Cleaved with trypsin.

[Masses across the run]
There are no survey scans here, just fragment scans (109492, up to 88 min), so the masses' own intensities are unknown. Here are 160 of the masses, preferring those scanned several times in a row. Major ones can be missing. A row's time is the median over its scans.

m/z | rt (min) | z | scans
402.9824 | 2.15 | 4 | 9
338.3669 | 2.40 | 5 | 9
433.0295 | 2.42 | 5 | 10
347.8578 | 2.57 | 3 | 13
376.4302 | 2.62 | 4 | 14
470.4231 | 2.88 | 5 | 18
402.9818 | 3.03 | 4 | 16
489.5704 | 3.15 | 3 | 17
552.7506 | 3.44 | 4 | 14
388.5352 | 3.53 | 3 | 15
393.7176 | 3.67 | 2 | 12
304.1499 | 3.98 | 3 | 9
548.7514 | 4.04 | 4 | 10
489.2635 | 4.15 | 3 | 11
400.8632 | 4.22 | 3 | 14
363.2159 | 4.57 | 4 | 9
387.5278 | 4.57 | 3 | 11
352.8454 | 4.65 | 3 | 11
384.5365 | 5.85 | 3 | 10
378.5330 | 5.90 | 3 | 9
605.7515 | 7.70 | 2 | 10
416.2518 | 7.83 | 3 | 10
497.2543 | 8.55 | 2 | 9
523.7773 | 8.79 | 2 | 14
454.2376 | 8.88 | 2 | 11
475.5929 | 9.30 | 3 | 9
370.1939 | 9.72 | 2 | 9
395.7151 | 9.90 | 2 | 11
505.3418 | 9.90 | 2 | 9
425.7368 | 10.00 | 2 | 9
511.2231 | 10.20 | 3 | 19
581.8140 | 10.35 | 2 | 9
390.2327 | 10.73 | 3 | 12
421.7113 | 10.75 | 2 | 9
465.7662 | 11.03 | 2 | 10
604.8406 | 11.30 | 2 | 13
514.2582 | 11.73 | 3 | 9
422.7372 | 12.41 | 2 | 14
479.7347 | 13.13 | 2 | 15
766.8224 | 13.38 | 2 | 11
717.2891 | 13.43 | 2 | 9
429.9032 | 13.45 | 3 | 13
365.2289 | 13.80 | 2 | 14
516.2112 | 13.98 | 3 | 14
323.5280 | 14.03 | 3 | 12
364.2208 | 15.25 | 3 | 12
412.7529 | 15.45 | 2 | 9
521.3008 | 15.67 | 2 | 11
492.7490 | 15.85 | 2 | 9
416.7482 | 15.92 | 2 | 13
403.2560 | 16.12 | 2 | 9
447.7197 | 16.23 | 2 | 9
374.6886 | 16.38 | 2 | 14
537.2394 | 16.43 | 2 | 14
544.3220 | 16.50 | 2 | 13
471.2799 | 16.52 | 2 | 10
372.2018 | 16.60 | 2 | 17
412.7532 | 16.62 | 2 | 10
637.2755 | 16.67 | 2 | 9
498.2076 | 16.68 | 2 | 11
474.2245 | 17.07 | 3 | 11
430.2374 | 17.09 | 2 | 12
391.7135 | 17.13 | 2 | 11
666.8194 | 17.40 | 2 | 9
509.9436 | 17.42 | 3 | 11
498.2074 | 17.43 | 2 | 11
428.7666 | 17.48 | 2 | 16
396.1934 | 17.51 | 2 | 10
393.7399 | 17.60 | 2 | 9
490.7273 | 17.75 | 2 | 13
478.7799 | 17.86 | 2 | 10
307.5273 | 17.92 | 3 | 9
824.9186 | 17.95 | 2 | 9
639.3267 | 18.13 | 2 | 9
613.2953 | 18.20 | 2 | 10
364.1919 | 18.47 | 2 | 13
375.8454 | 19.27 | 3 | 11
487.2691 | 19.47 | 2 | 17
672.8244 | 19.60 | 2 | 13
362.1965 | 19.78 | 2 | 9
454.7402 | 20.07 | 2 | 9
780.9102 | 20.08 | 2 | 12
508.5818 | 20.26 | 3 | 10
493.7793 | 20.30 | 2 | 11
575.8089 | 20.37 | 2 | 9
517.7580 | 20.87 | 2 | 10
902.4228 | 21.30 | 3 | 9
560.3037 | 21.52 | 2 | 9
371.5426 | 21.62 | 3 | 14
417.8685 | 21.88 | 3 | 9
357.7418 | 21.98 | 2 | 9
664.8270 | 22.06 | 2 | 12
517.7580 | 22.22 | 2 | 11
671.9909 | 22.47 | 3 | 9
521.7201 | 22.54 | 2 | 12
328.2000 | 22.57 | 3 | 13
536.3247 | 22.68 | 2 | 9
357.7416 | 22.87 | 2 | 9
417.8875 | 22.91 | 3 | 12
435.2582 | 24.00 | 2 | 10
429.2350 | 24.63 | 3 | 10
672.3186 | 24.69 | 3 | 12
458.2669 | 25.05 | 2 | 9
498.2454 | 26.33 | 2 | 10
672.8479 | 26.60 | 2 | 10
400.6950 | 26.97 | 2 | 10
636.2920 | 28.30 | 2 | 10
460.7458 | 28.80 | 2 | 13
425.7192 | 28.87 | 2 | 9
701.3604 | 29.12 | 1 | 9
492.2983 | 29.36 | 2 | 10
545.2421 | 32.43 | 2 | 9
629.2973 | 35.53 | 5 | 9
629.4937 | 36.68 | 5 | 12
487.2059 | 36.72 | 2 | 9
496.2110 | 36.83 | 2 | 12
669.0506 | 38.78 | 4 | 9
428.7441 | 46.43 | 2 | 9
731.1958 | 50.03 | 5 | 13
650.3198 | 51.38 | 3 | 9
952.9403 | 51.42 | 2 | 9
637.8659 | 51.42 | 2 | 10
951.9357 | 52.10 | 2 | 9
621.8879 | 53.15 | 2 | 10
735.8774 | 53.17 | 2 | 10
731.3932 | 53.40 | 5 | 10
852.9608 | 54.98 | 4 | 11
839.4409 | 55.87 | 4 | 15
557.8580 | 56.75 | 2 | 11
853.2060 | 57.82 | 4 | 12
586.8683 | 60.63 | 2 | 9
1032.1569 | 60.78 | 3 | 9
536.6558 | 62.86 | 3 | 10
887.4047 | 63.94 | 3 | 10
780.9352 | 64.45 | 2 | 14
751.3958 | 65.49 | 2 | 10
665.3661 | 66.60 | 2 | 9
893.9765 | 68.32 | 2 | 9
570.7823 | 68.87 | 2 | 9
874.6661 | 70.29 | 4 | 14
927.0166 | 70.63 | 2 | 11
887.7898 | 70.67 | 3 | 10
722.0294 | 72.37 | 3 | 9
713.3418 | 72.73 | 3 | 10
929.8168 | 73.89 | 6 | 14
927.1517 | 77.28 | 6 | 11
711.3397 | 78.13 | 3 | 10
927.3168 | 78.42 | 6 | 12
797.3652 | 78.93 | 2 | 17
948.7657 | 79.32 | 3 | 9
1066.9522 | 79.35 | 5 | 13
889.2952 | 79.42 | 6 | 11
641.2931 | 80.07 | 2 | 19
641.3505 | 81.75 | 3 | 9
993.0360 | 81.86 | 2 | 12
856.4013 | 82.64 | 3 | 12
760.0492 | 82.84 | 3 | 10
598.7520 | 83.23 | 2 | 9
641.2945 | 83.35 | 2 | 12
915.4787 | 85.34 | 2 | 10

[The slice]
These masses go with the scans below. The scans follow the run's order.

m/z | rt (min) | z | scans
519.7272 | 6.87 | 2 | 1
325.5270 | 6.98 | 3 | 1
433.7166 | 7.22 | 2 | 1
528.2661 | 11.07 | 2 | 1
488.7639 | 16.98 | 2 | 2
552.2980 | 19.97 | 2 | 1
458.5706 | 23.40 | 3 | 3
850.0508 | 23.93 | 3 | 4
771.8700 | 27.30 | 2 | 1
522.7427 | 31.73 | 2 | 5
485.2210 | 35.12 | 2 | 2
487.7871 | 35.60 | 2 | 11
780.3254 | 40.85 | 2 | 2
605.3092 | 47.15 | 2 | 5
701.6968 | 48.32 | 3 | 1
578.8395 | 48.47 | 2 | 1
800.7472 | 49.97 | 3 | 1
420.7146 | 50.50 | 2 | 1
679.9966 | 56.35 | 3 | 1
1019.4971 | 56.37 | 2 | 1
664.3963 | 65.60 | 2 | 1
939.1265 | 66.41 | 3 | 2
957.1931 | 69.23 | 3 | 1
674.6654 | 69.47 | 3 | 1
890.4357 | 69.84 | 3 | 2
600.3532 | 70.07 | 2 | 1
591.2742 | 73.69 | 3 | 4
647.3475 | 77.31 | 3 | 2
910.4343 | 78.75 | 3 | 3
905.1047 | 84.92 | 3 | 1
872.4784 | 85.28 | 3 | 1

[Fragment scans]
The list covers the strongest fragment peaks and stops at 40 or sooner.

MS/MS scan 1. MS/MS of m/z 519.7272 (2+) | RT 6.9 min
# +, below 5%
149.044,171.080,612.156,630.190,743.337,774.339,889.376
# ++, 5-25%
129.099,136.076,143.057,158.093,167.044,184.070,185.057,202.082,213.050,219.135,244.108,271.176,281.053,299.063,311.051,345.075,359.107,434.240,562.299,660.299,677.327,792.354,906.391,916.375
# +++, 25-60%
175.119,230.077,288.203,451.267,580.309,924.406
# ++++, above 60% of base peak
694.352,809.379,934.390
Best match: NDDNEYLR
Estimated confidence: firm
Runners-up: none
Ion assignments: 809.38: y6; 694.35: y5; 175.12: y1; 451.27: y3; 924.41: y7; 288.20: y2; 580.31: y4; 230.08: b2; 202.08: a2; 677.33: y5-NH3; 562.30: y4-H2O; 792.35: y6-NH3; 213.05: b2-NH3; 906.39: y7-H2O; 136.08: immonium Y; 271.18: y2-NH3; 434.24: y3-NH3; 158.09: y1-NH3

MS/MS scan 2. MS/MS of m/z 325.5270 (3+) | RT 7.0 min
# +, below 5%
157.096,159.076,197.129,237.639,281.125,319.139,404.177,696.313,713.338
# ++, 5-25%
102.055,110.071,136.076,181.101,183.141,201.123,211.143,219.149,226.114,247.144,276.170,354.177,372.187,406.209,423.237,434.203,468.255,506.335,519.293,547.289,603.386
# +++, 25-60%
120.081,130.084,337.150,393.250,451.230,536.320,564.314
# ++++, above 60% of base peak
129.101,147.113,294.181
Best match: ENKPIVFK
Estimated confidence: firm
Runners-up: none
Ion assignments: 129.10: y1-H2O; 294.18: y2; 147.11: y1; 451.23: b4-H2O; 120.08: immonium F; 130.08: y1-NH3; 393.25: y3; 564.31: b5-H2O; 219.15: internal-VF-CO; 102.06: a1; 354.18: b3-H2O; 603.39: y5; 276.17: y2-H2O; 506.34: y4; 372.19: b3; 247.14: internal-VF; 211.14: internal-PI; 197.13: y3 2+

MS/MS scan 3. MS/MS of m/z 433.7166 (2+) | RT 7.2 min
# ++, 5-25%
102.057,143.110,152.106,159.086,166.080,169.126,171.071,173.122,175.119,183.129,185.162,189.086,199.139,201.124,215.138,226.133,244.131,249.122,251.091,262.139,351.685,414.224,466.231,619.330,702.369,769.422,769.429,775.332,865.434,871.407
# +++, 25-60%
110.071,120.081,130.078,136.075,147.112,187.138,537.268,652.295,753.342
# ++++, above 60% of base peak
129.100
Best match: LTDAGFDK
Estimated confidence: firm
Runners-up: none
Ion assignments: 753.34: y7; 652.30: y6; 147.11: y1; 120.08: immonium F; 537.27: y5; 244.13: y2-H2O; 262.14: y2; 466.23: y4; 215.14: b2

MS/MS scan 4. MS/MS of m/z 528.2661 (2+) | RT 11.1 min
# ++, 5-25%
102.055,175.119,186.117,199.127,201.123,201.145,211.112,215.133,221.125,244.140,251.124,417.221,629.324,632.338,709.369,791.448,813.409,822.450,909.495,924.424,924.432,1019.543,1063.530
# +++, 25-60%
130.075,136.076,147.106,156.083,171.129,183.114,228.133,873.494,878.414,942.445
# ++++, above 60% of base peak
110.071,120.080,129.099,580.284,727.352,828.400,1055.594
Best match: LNTFYNQR
Estimated confidence: firm
Runners-up: none
Ion assignments: 828.40: y6; 580.28: y4; 727.35: y5; 120.08: immonium F; 942.45: y7; 228.13: b2; 136.08: immonium Y; 417.22: y3; 175.12: y1; 924.43: y7-H2O

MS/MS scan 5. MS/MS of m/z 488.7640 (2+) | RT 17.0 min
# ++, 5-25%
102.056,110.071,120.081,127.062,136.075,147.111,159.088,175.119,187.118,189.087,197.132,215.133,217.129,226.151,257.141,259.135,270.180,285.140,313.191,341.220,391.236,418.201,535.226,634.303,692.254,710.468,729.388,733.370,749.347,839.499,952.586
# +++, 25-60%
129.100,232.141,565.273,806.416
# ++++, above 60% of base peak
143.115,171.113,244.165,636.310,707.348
Best match: AVVAAFADGR
Estimated confidence: firm
Runners-up: none
Ion assignments: 707.35: y7; 171.11: b2; 636.31: y6; 806.42: y8; 565.27: y5; 232.14: y2; 270.18: b3; 120.08: immonium F; 418.20: y4; 175.12: y1; 341.22: b4

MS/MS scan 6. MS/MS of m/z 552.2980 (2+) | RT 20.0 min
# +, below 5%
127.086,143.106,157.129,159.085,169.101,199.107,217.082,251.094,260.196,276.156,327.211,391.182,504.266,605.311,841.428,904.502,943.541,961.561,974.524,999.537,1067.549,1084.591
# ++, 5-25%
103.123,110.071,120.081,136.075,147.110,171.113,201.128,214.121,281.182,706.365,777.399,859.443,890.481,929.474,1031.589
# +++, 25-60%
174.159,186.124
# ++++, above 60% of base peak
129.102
Best match: NVIATTLDEK
Estimated confidence: good
Runners-up: none
Ion assignments: 129.10: y1-H2O; 186.12: a2; 890.48: y8; 214.12: b2; 777.40: y7; 706.37: y6; 605.31: y5; 504.27: y4; 276.16: y2; 391.18: y3

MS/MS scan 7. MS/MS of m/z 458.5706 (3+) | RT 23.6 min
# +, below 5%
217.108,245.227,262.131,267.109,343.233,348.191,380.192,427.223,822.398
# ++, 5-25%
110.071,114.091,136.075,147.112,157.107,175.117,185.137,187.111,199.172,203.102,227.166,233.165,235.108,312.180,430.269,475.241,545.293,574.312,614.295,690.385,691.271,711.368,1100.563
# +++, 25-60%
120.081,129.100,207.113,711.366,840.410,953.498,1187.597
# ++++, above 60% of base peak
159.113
Best match: SVSFLEHVYHR
Estimated confidence: firm
Runners-up: none
Ion assignments: 159.11: a2; 120.08: immonium F; 840.41: y6; 953.50: y7; 207.11: internal-SF-CO; 1187.60: y9; 574.31: y4; 475.24: y3; 175.12: y1; 110.07: immonium H; 235.11: internal-SF; 711.37: y5; 187.11: b2; 1100.56: y8; 312.18: y2; 136.08: immonium Y; 157.11: y1-H2O; 822.40: y6-H2O; 348.19: internal-SFL; 380.19: internal-LEH; 267.11: internal-EH

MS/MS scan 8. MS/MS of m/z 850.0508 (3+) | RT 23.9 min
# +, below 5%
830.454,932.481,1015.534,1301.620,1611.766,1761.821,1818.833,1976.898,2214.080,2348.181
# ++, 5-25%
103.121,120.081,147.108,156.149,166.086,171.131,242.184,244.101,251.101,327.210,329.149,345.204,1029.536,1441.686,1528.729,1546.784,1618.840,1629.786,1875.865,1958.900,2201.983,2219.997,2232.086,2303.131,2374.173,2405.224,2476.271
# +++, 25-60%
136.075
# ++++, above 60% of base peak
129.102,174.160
Best match: LITHIHDGQGNDGTSTGGGGTQDYF
Estimated confidence: good
Runners-up: none
Ion assignments: 136.08: immonium Y; 2220.00: b23; 120.08: immonium F; 166.09: y1; 2201.98: b23-H2O; 1958.90: b21-H2O; 1875.87: b20; 1441.69: b14-H2O; 1528.73: b15-H2O; 329.15: y2; 1301.62: b12; 830.45: b7; 1818.83: b19; 1976.90: b21; 1761.82: b18; 1015.53: b9

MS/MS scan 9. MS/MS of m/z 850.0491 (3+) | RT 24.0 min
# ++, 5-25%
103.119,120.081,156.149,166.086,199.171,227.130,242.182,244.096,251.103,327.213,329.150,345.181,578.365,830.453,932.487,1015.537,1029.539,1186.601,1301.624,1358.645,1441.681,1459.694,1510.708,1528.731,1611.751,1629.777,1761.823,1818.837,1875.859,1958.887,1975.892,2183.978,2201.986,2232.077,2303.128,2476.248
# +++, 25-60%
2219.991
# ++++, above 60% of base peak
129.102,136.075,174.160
The same precursor as scan 8 and at about the same time. Recurring here: that scan's b9, b12, b18, b19, b20, b23, y1 and y2.
Best match: LITHIHDGQGNDGTSTGGGGTQDYF
Estimated confidence: firm
Runners-up: none
Ion assignments: 136.08: immonium Y; 2219.99: b23; 1301.62: b12; 120.08: immonium F; 166.09: y1; 2201.99: b23-H2O; 1875.86: b20; 1958.89: b21-H2O; 1441.68: b14-H2O; 329.15: y2; 1818.84: b19; 1459.69: b14; 1761.82: b18; 830.45: b7; 1015.54: b9; 1358.65: b13; 1186.60: b11; 578.37: b5

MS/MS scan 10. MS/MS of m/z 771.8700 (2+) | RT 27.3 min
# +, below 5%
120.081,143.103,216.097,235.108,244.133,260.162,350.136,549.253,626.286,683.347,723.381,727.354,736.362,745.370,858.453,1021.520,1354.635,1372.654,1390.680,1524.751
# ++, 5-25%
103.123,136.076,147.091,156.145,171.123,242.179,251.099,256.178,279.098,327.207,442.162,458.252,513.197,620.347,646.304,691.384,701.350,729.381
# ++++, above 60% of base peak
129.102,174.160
Best match: YDAATYIVPN(deam)GETK
Estimated confidence: fair
Runners-up: none
Ion assignments: 129.10: y1-H2O; 646.30: y6; 279.10: b2; 136.08: immonium Y; 251.10: a2; 350.14: b3; 745.37: y7; 727.35: y7-H2O; 549.25: y5; 858.45: y8; 1021.52: y9

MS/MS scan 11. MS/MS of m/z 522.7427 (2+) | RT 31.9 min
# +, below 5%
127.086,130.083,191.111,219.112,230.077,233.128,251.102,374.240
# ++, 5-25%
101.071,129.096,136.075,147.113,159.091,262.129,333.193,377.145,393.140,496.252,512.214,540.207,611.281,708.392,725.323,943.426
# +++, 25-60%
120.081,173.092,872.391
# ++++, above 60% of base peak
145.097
Best match: TAFNDYWK
Estimated confidence: firm
Runners-up: none
Ion assignments: 145.10: a2; 872.39: y6; 173.09: b2; 120.08: immonium F; 136.08: immonium Y; 725.32: y5; 333.19: y2; 377.15: internal-FND; 496.25: y3; 611.28: y4; 147.11: y1; 943.43: y7; 393.14: internal-NDY; 159.09: immonium W; 540.21: internal-FNDY; 230.08: internal-ND; 219.11: internal-AF

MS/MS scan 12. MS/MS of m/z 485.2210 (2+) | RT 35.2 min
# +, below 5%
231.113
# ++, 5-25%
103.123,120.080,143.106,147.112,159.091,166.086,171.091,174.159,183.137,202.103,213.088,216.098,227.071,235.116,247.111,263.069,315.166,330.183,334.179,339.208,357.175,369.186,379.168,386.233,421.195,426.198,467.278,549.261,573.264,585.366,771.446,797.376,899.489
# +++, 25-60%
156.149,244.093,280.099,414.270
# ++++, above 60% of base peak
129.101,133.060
Best match: DQLSFVM(ox)N
Estimated confidence: firm
Runners-up: none
Ion assignments: 133.06: y1; 244.09: b2; 280.10: y2; 120.08: immonium F; 216.10: a2; 426.20: b4-H2O; 573.26: b5-H2O; 357.18: b3; 263.07: y2-NH3; 315.17: y3-CH4SO; 379.17: y3

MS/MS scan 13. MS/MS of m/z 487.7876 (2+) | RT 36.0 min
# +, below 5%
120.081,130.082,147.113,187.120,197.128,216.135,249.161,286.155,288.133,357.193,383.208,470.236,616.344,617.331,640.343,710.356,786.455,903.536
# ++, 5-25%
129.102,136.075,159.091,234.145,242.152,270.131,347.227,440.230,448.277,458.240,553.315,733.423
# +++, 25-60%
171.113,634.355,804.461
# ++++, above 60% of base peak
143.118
Best match: AVAVWTLSK
Estimated confidence: firm
Runners-up: none
Ion assignments: 143.12: a2; 804.46: y7; 171.11: b2; 634.36: y5; 733.42: y6; 242.15: b3; 448.28: y4; 347.23: y3; 129.10: y1-H2O; 234.15: y2; 458.24: internal-AVWT; 159.09: immonium W; 147.11: y1; 357.19: internal-AVW; 288.13: internal-WT; 616.34: y5-H2O; 786.46: y7-H2O; 903.54: y8; 286.16: internal-VW; 216.14: y2-H2O; 617.33: y5-NH3

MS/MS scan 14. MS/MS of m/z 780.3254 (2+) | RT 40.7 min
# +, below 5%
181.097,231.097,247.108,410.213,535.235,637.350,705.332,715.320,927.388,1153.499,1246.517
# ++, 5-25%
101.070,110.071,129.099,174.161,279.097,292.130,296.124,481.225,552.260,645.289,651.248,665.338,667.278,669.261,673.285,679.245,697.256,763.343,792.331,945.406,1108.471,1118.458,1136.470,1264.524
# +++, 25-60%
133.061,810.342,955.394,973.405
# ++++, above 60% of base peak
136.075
Best match: EEDWHLYYQYN
Estimated confidence: firm
Runners-up: none
Ion assignments: 136.08: immonium Y; 133.06: y1; 810.34: b6; 973.41: b7; 955.39: b7-H2O; 296.12: y2; 697.26: b5; 1136.47: b8; 792.33: b6-H2O; 679.25: b5-H2O; 110.07: immonium H; 552.26: internal-DWHL; 279.10: y2-NH3; 1264.52: b9; 292.13: internal-YQ; 669.26: a5; 101.07: immonium Q; 1118.46: b8-H2O; 945.41: a7; 1108.47: a8; 1246.52: b9-H2O; 231.10: a2

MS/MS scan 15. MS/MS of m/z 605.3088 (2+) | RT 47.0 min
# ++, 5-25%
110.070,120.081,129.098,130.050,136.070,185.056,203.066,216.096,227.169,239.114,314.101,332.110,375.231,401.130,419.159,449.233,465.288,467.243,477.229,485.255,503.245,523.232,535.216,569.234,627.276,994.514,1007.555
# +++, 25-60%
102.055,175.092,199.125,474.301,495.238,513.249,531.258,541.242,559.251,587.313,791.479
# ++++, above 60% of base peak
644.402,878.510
Best match: DSESFGLVSLR
Estimated confidence: firm
Runners-up: none
Ion assignments: 644.40: y6; 878.51: y8; 791.48: y7; 102.06: immonium E; 474.30: y4; 375.23: y3; 314.10: b3-H2O; 1007.56: y9; 120.08: immonium F; 203.07: b2; 185.06: b2-H2O; 401.13: b4-H2O; 332.11: b3

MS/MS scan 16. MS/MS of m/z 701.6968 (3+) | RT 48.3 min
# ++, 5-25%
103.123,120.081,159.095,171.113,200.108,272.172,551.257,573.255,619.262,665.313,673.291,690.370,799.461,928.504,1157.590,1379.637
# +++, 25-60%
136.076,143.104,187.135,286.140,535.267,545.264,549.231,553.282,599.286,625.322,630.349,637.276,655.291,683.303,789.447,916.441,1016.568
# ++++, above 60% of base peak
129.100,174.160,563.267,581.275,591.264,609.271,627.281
Best match: AQALAVAVGSGYVYQTTFEK
Estimated confidence: tentative
Runners-up: none
Ion assignments: 581.28: y9-NH3 2+; 136.08: immonium Y; 916.44: y7; 625.32: y5; 120.08: immonium F; 1379.64: y12

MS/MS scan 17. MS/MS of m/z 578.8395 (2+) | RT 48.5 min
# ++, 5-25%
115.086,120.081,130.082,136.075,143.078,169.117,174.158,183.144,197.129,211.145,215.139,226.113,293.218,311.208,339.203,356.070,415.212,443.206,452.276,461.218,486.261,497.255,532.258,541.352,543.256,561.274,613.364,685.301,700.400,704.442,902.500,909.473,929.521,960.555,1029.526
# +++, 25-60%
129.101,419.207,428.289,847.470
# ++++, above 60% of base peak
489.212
Best match: VPIFSPLVER
Estimated confidence: good
Runners-up: none
Ion assignments: 847.47: y7; 120.08: immonium F; 700.40: y6; 960.56: y8; 197.13: b2; 613.36: y5

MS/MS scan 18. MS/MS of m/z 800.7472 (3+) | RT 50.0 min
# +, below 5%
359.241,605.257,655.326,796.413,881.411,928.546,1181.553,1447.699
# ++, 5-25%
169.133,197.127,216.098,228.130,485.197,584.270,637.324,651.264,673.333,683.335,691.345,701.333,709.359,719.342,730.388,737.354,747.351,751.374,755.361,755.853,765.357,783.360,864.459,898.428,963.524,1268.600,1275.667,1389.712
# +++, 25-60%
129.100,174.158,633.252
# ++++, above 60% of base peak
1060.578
Best match: TNPNSADVVLNSQPVLNYDALR
Estimated confidence: good
Runners-up: none
Ion assignments: 1060.58: y9; 864.46: y7; 751.37: y6; 216.10: b2; 898.43: b9; 963.52: y8; 485.20: internal-PNSAD; 637.32: y5; 1275.67: y11; 584.27: internal-PNSADV; 1389.71: y12; 359.24: y3

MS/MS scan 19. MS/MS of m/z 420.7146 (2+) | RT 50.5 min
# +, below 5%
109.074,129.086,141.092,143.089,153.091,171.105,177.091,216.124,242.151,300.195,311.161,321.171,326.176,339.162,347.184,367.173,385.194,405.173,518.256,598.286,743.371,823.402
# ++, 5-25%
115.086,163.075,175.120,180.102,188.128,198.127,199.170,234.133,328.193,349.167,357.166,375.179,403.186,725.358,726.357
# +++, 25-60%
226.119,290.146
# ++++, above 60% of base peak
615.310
Best match: PQPLDDR
Estimated confidence: firm
Runners-up: none
Ion assignments: 615.31: y5; 226.12: b2; 290.15: y2; 175.12: y1; 198.13: a2; 725.36: y6-H2O; 598.29: y5-NH3; 518.26: y4; 743.37: y6; 405.17: y3

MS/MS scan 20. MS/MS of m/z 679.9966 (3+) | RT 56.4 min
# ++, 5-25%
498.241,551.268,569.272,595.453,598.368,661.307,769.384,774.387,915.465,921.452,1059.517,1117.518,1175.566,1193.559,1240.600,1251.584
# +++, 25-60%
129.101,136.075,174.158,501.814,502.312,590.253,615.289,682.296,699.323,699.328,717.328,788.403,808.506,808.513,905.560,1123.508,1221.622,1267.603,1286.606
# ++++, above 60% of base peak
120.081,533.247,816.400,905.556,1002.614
Best match: RFDNPSVVSDFYLM(ox)FGK
Estimated confidence: good
Runners-up: none
Ion assignments: 120.08: immonium F; 816.40: b7; 533.25: b4; 788.40: a7; 699.32: b6-H2O; 717.33: b6; 129.10: y1-H2O; 1123.51: y9; 136.08: immonium Y; 498.24: y4; 774.39: y6; 1117.52: b10; 1059.52: y9-CH4SO; 915.47: b8; 921.45: y7

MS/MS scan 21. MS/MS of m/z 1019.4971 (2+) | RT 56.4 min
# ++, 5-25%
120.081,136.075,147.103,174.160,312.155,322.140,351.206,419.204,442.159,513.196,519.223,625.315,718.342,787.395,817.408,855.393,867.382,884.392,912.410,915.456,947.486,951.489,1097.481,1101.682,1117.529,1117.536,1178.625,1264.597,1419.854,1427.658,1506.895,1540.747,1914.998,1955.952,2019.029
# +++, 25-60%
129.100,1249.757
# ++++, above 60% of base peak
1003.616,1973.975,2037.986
Best match: RFDNPSVVSDFYLM(ox)FGK
Estimated confidence: good
Runners-up: none
Ion assignments: 2037.99: precursor; 1117.53: b10; 136.08: immonium Y; 1264.60: b11; 120.08: immonium F; 351.21: y3; 1427.66: b12; 419.20: b3; 1540.75: b13

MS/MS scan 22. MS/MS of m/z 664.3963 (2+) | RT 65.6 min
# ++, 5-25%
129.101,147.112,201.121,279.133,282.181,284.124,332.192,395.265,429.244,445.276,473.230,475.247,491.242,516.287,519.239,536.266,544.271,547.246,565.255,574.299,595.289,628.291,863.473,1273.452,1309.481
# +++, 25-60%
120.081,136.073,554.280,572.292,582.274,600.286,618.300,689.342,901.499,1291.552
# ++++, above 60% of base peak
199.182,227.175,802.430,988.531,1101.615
Best match: LLLSVLDELGQK
Estimated confidence: firm
Runners-up: none
Ion assignments: 199.18: a2; 988.53: y9; 1101.62: y10; 227.18: b2; 802.43: y7; 901.50: y8; 689.34: y6; 129.10: y1-H2O; 332.19: y3; 445.28: y4; 147.11: y1

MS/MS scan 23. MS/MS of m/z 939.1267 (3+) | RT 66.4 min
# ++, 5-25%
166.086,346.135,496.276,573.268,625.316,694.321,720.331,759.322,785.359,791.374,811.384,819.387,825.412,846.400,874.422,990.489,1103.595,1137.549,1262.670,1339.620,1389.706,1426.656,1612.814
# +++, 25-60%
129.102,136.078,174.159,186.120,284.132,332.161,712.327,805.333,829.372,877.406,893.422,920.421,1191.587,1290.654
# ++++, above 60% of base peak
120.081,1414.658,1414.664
Best match: LKDVVGYTEDAVVSSDFLGDTHSTIF
Estimated confidence: good
Runners-up: none
Ion assignments: 120.08: immonium F; 1290.65: b12; 1191.59: b11; 877.41: y8; 136.08: immonium Y; 1426.66: y13; 166.09: y1; 990.49: y9; 1389.71: b13; 1137.55: y10; 1339.62: y12

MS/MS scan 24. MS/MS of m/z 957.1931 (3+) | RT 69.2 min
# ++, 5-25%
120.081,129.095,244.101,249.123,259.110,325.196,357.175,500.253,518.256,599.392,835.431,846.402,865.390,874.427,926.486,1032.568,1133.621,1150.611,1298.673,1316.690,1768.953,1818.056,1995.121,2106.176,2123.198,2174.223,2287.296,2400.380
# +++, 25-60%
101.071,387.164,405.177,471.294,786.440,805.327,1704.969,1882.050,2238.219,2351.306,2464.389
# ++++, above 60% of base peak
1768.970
Best match: EFQIIDQLLPNLKDEVM(ox)NIKPVQK via the M+1 peak
Estimated confidence: good
Runners-up: none
Ion assignments: 1768.97: y15; 2351.31: y20; 471.29: y4; 387.16: b3-H2O; 2238.22: y19; 405.18: b3; 1704.97: y15-CH4SO; 1882.05: y16; 101.07: immonium Q; 2464.39: y21; 518.26: b4; 357.18: internal-IDQ; 2174.22: y19-CH4SO; 2287.30: y20-CH4SO; 120.08: immonium F; 249.12: a2; 2123.20: y18; 1818.06: y16-CH4SO; 500.25: b4-H2O; 1995.12: y17; 2400.38: y21-CH4SO; 599.39: y5; 2106.18: y18-NH3; 1316.69: y11; 259.11: b2-H2O; 874.43: b7; 1298.67: y11-H2O

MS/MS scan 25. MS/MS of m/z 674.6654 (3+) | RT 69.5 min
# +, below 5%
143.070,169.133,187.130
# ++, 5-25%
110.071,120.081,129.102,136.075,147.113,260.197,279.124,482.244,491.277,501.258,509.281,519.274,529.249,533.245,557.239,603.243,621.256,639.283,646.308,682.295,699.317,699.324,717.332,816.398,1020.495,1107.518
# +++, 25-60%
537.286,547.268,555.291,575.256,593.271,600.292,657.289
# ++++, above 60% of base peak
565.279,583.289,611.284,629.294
Relative to scan 20, this peptide measures about 15.99 Da lighter. Shared peaks include that scan's b4, b6 and b7. Shifted by that mass: scan 20's y4 to 482.24, y9 to 1107.52.
Best match: RFDNPSVVSDFYLMFGK
Estimated confidence: good
Runners-up: none
Ion assignments: 816.40: b7; 533.25: b4; 120.08: immonium F; 136.08: immonium Y; 717.33: b6; 129.10: y1-H2O; 699.32: b6-H2O; 1107.52: y9; 482.24: y4; 1020.50: y8; 147.11: y1

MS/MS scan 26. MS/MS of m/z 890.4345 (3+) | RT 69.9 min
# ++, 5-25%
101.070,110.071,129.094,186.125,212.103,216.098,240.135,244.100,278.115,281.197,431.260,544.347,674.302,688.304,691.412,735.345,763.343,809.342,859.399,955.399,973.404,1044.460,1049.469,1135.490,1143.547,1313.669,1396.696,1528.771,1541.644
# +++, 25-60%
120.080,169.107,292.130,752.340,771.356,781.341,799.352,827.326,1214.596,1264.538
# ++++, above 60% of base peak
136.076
Best match: ENLFFNHQLAVTNPVSNYTTNVF
Estimated confidence: tentative
Runners-up: none
Ion assignments: 136.08: immonium Y; 120.08: immonium F; 1214.60: b10; 1313.67: b11; 110.07: immonium H; 101.07: immonium Q; 1143.55: b9; 216.10: a2; 1396.70: b12-H2O; 1528.77: b13

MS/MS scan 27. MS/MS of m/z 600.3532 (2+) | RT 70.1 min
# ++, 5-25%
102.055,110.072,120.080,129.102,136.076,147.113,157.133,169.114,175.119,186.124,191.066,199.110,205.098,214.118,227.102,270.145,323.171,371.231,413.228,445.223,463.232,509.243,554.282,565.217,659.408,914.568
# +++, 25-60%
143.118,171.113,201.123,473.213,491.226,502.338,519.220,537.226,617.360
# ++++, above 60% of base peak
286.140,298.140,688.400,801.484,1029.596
Best match: AVDILADILTR
Estimated confidence: firm
Runners-up: none
Ion assignments: 801.48: y7; 1029.60: y9; 688.40: y6; 286.14: b3; 143.12: a2; 171.11: b2; 502.34: y4; 617.36: y5; 914.57: y8; 175.12: y1

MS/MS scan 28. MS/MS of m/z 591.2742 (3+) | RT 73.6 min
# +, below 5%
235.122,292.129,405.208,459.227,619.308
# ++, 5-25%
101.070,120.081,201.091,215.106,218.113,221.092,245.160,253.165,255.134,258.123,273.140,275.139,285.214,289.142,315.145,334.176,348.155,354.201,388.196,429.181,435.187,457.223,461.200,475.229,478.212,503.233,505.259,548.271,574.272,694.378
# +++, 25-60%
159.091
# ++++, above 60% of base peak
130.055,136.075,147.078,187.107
Best match: DVYGIAWASNWQYAQ
Estimated confidence: good
Runners-up: none
Ion assignments: 187.11: a2; 136.08: immonium Y; 147.08: y1; 159.09: immonium W; 218.11: y2; 435.19: b4; 101.07: immonium Q; 334.18: internal-YGI; 315.15: internal-WQ; 258.12: internal-AW; 221.09: internal-YG; 478.21: internal-WQY; 548.27: b5; 292.13: internal-QY; 619.31: b6

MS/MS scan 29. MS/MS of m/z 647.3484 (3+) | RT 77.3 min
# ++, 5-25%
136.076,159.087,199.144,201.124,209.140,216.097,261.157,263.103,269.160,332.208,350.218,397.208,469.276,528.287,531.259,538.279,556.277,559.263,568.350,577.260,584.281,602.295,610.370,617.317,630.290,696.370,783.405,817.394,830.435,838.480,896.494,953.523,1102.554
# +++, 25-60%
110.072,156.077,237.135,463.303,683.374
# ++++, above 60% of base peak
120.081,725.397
Best match: HVLIFDLGGGTFDVSLLH
Estimated confidence: firm
Runners-up: none
Ion assignments: 725.40: b6; 120.08: immonium F; 156.08: y1; 110.07: immonium H; 237.14: b2; 463.30: b4; 683.37: y6; 209.14: a2; 830.44: y7; 469.28: y4; 269.16: y2; 350.22: b3; 610.37: b5; 568.35: y5; 332.21: b3-H2O; 263.10: internal-FD; 838.48: b7; 201.12: internal-SL; 216.10: internal-GGT; 1102.55: y11

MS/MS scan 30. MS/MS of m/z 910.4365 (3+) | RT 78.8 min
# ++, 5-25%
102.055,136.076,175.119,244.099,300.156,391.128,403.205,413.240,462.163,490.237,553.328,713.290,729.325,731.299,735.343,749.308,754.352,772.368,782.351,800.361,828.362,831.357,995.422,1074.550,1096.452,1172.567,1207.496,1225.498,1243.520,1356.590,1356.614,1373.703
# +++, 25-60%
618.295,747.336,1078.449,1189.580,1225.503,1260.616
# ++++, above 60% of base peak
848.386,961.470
Best match: NEM(ox)ASTVYTTELLADLITEQSNNR
Estimated confidence: firm
Runners-up: none
Ion assignments: 848.39: y7; 961.47: y8; 1189.58: y10; 1260.62: y11; 747.34: y6; 1225.50: b11-H2O; 618.30: y5; 1243.52: b11; 1074.55: y9; 490.24: y4; 731.30: b7-H2O; 1373.70: y12; 1096.45: b10-H2O; 1356.59: b12; 749.31: b7; 136.08: immonium Y; 831.36: y7-NH3; 300.16: internal-LAD; 391.13: b3; 403.21: y3; 102.06: immonium E; 462.16: b4; 729.33: y6-H2O; 413.24: internal-LLAD; 995.42: b9-H2O; 175.12: y1

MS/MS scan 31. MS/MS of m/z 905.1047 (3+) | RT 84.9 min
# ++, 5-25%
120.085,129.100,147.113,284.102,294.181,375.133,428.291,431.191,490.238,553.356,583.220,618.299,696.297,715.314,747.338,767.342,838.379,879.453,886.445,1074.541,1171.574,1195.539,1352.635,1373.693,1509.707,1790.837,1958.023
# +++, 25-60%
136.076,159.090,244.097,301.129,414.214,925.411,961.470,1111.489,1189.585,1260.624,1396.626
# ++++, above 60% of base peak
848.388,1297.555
Compared with scan 30, this peptide measures about 16.00 Da lighter. Recurring here: that scan's y5, y6, y7, y8, y9, y10, y11 and y12. Shifted by that mass: that scan's b3 to 375.13.
Best match: NEMASTVYTTELLADLITEQSNNR
Estimated confidence: good
Runners-up: none
Ion assignments: 848.39: y7; 961.47: y8; 136.08: immonium Y; 1260.62: y11; 1189.59: y10; 244.10: b2; 747.34: y6; 1074.54: y9; 618.30: y5; 375.13: b3; 490.24: y4; 1373.69: y12; 715.31: b7-H2O; 1171.57: y10-H2O

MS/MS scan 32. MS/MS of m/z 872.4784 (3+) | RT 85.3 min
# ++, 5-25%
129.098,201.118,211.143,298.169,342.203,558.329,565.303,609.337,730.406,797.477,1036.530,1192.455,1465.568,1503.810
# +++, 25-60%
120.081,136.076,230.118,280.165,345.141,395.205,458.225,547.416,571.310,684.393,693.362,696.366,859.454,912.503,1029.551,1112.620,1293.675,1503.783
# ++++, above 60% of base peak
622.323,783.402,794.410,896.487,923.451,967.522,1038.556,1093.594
Best match: TQDLLLLDVTPLSLGIETAGGIM(ox)TK
Estimated confidence: firm
Runners-up: none
Ion assignments: 622.32: y6; 923.45: y9; 794.41: y8; 693.36: y7; 345.14: b3; 684.39: b6; 859.45: y9-CH4SO; 571.31: b5; 458.23: b4; 912.50: b8; 1293.68: y13; 1112.62: b10; 730.41: y8-CH4SO; 565.30: y5; 342.20: internal-DLL; 1036.53: y10; 558.33: y6-CH4SO; 1503.81: y15; 797.48: b7

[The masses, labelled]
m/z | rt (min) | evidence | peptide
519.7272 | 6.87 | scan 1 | NDDNEYLR
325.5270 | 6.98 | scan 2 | ENKPIVFK
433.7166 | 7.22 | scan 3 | LTDAGFDK
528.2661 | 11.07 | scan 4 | LNTFYNQR
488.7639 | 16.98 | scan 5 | AVVAAFADGR
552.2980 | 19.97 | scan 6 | NVIATTLDEK
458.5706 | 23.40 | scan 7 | SVSFLEHVYHR
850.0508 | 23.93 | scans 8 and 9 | LITHIHDGQGNDGTSTGGGGTQDYF
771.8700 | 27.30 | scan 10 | YDAATYIVPN(deam)GETK (uncertain)
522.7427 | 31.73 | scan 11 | TAFNDYWK
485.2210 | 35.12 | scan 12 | DQLSFVM(ox)N
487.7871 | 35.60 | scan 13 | AVAVWTLSK
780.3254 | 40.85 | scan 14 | EEDWHLYYQYN
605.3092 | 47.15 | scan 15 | DSESFGLVSLR
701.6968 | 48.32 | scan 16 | AQALAVAVGSGYVYQTTFEK (uncertain)
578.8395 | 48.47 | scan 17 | VPIFSPLVER
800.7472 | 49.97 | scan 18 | TNPNSADVVLNSQPVLNYDALR
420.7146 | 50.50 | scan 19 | PQPLDDR
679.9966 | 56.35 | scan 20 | RFDNPSVVSDFYLM(ox)FGK
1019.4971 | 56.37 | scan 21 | RFDNPSVVSDFYLM(ox)FGK
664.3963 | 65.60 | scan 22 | LLLSVLDELGQK
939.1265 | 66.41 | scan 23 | LKDVVGYTEDAVVSSDFLGDTHSTIF
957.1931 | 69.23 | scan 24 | EFQIIDQLLPNLKDEVM(ox)NIKPVQK via the M+1 peak
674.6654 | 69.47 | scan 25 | RFDNPSVVSDFYLMFGK
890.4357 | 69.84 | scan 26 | ENLFFNHQLAVTNPVSNYTTNVF (uncertain)
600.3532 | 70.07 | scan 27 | AVDILADILTR
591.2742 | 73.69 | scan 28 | DVYGIAWASNWQYAQ
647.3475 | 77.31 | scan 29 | HVLIFDLGGGTFDVSLLH
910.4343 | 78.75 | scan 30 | NEM(ox)ASTVYTTELLADLITEQSNNR
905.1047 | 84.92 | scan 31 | NEMASTVYTTELLADLITEQSNNR
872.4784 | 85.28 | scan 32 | TQDLLLLDVTPLSLGIETAGGIM(ox)TK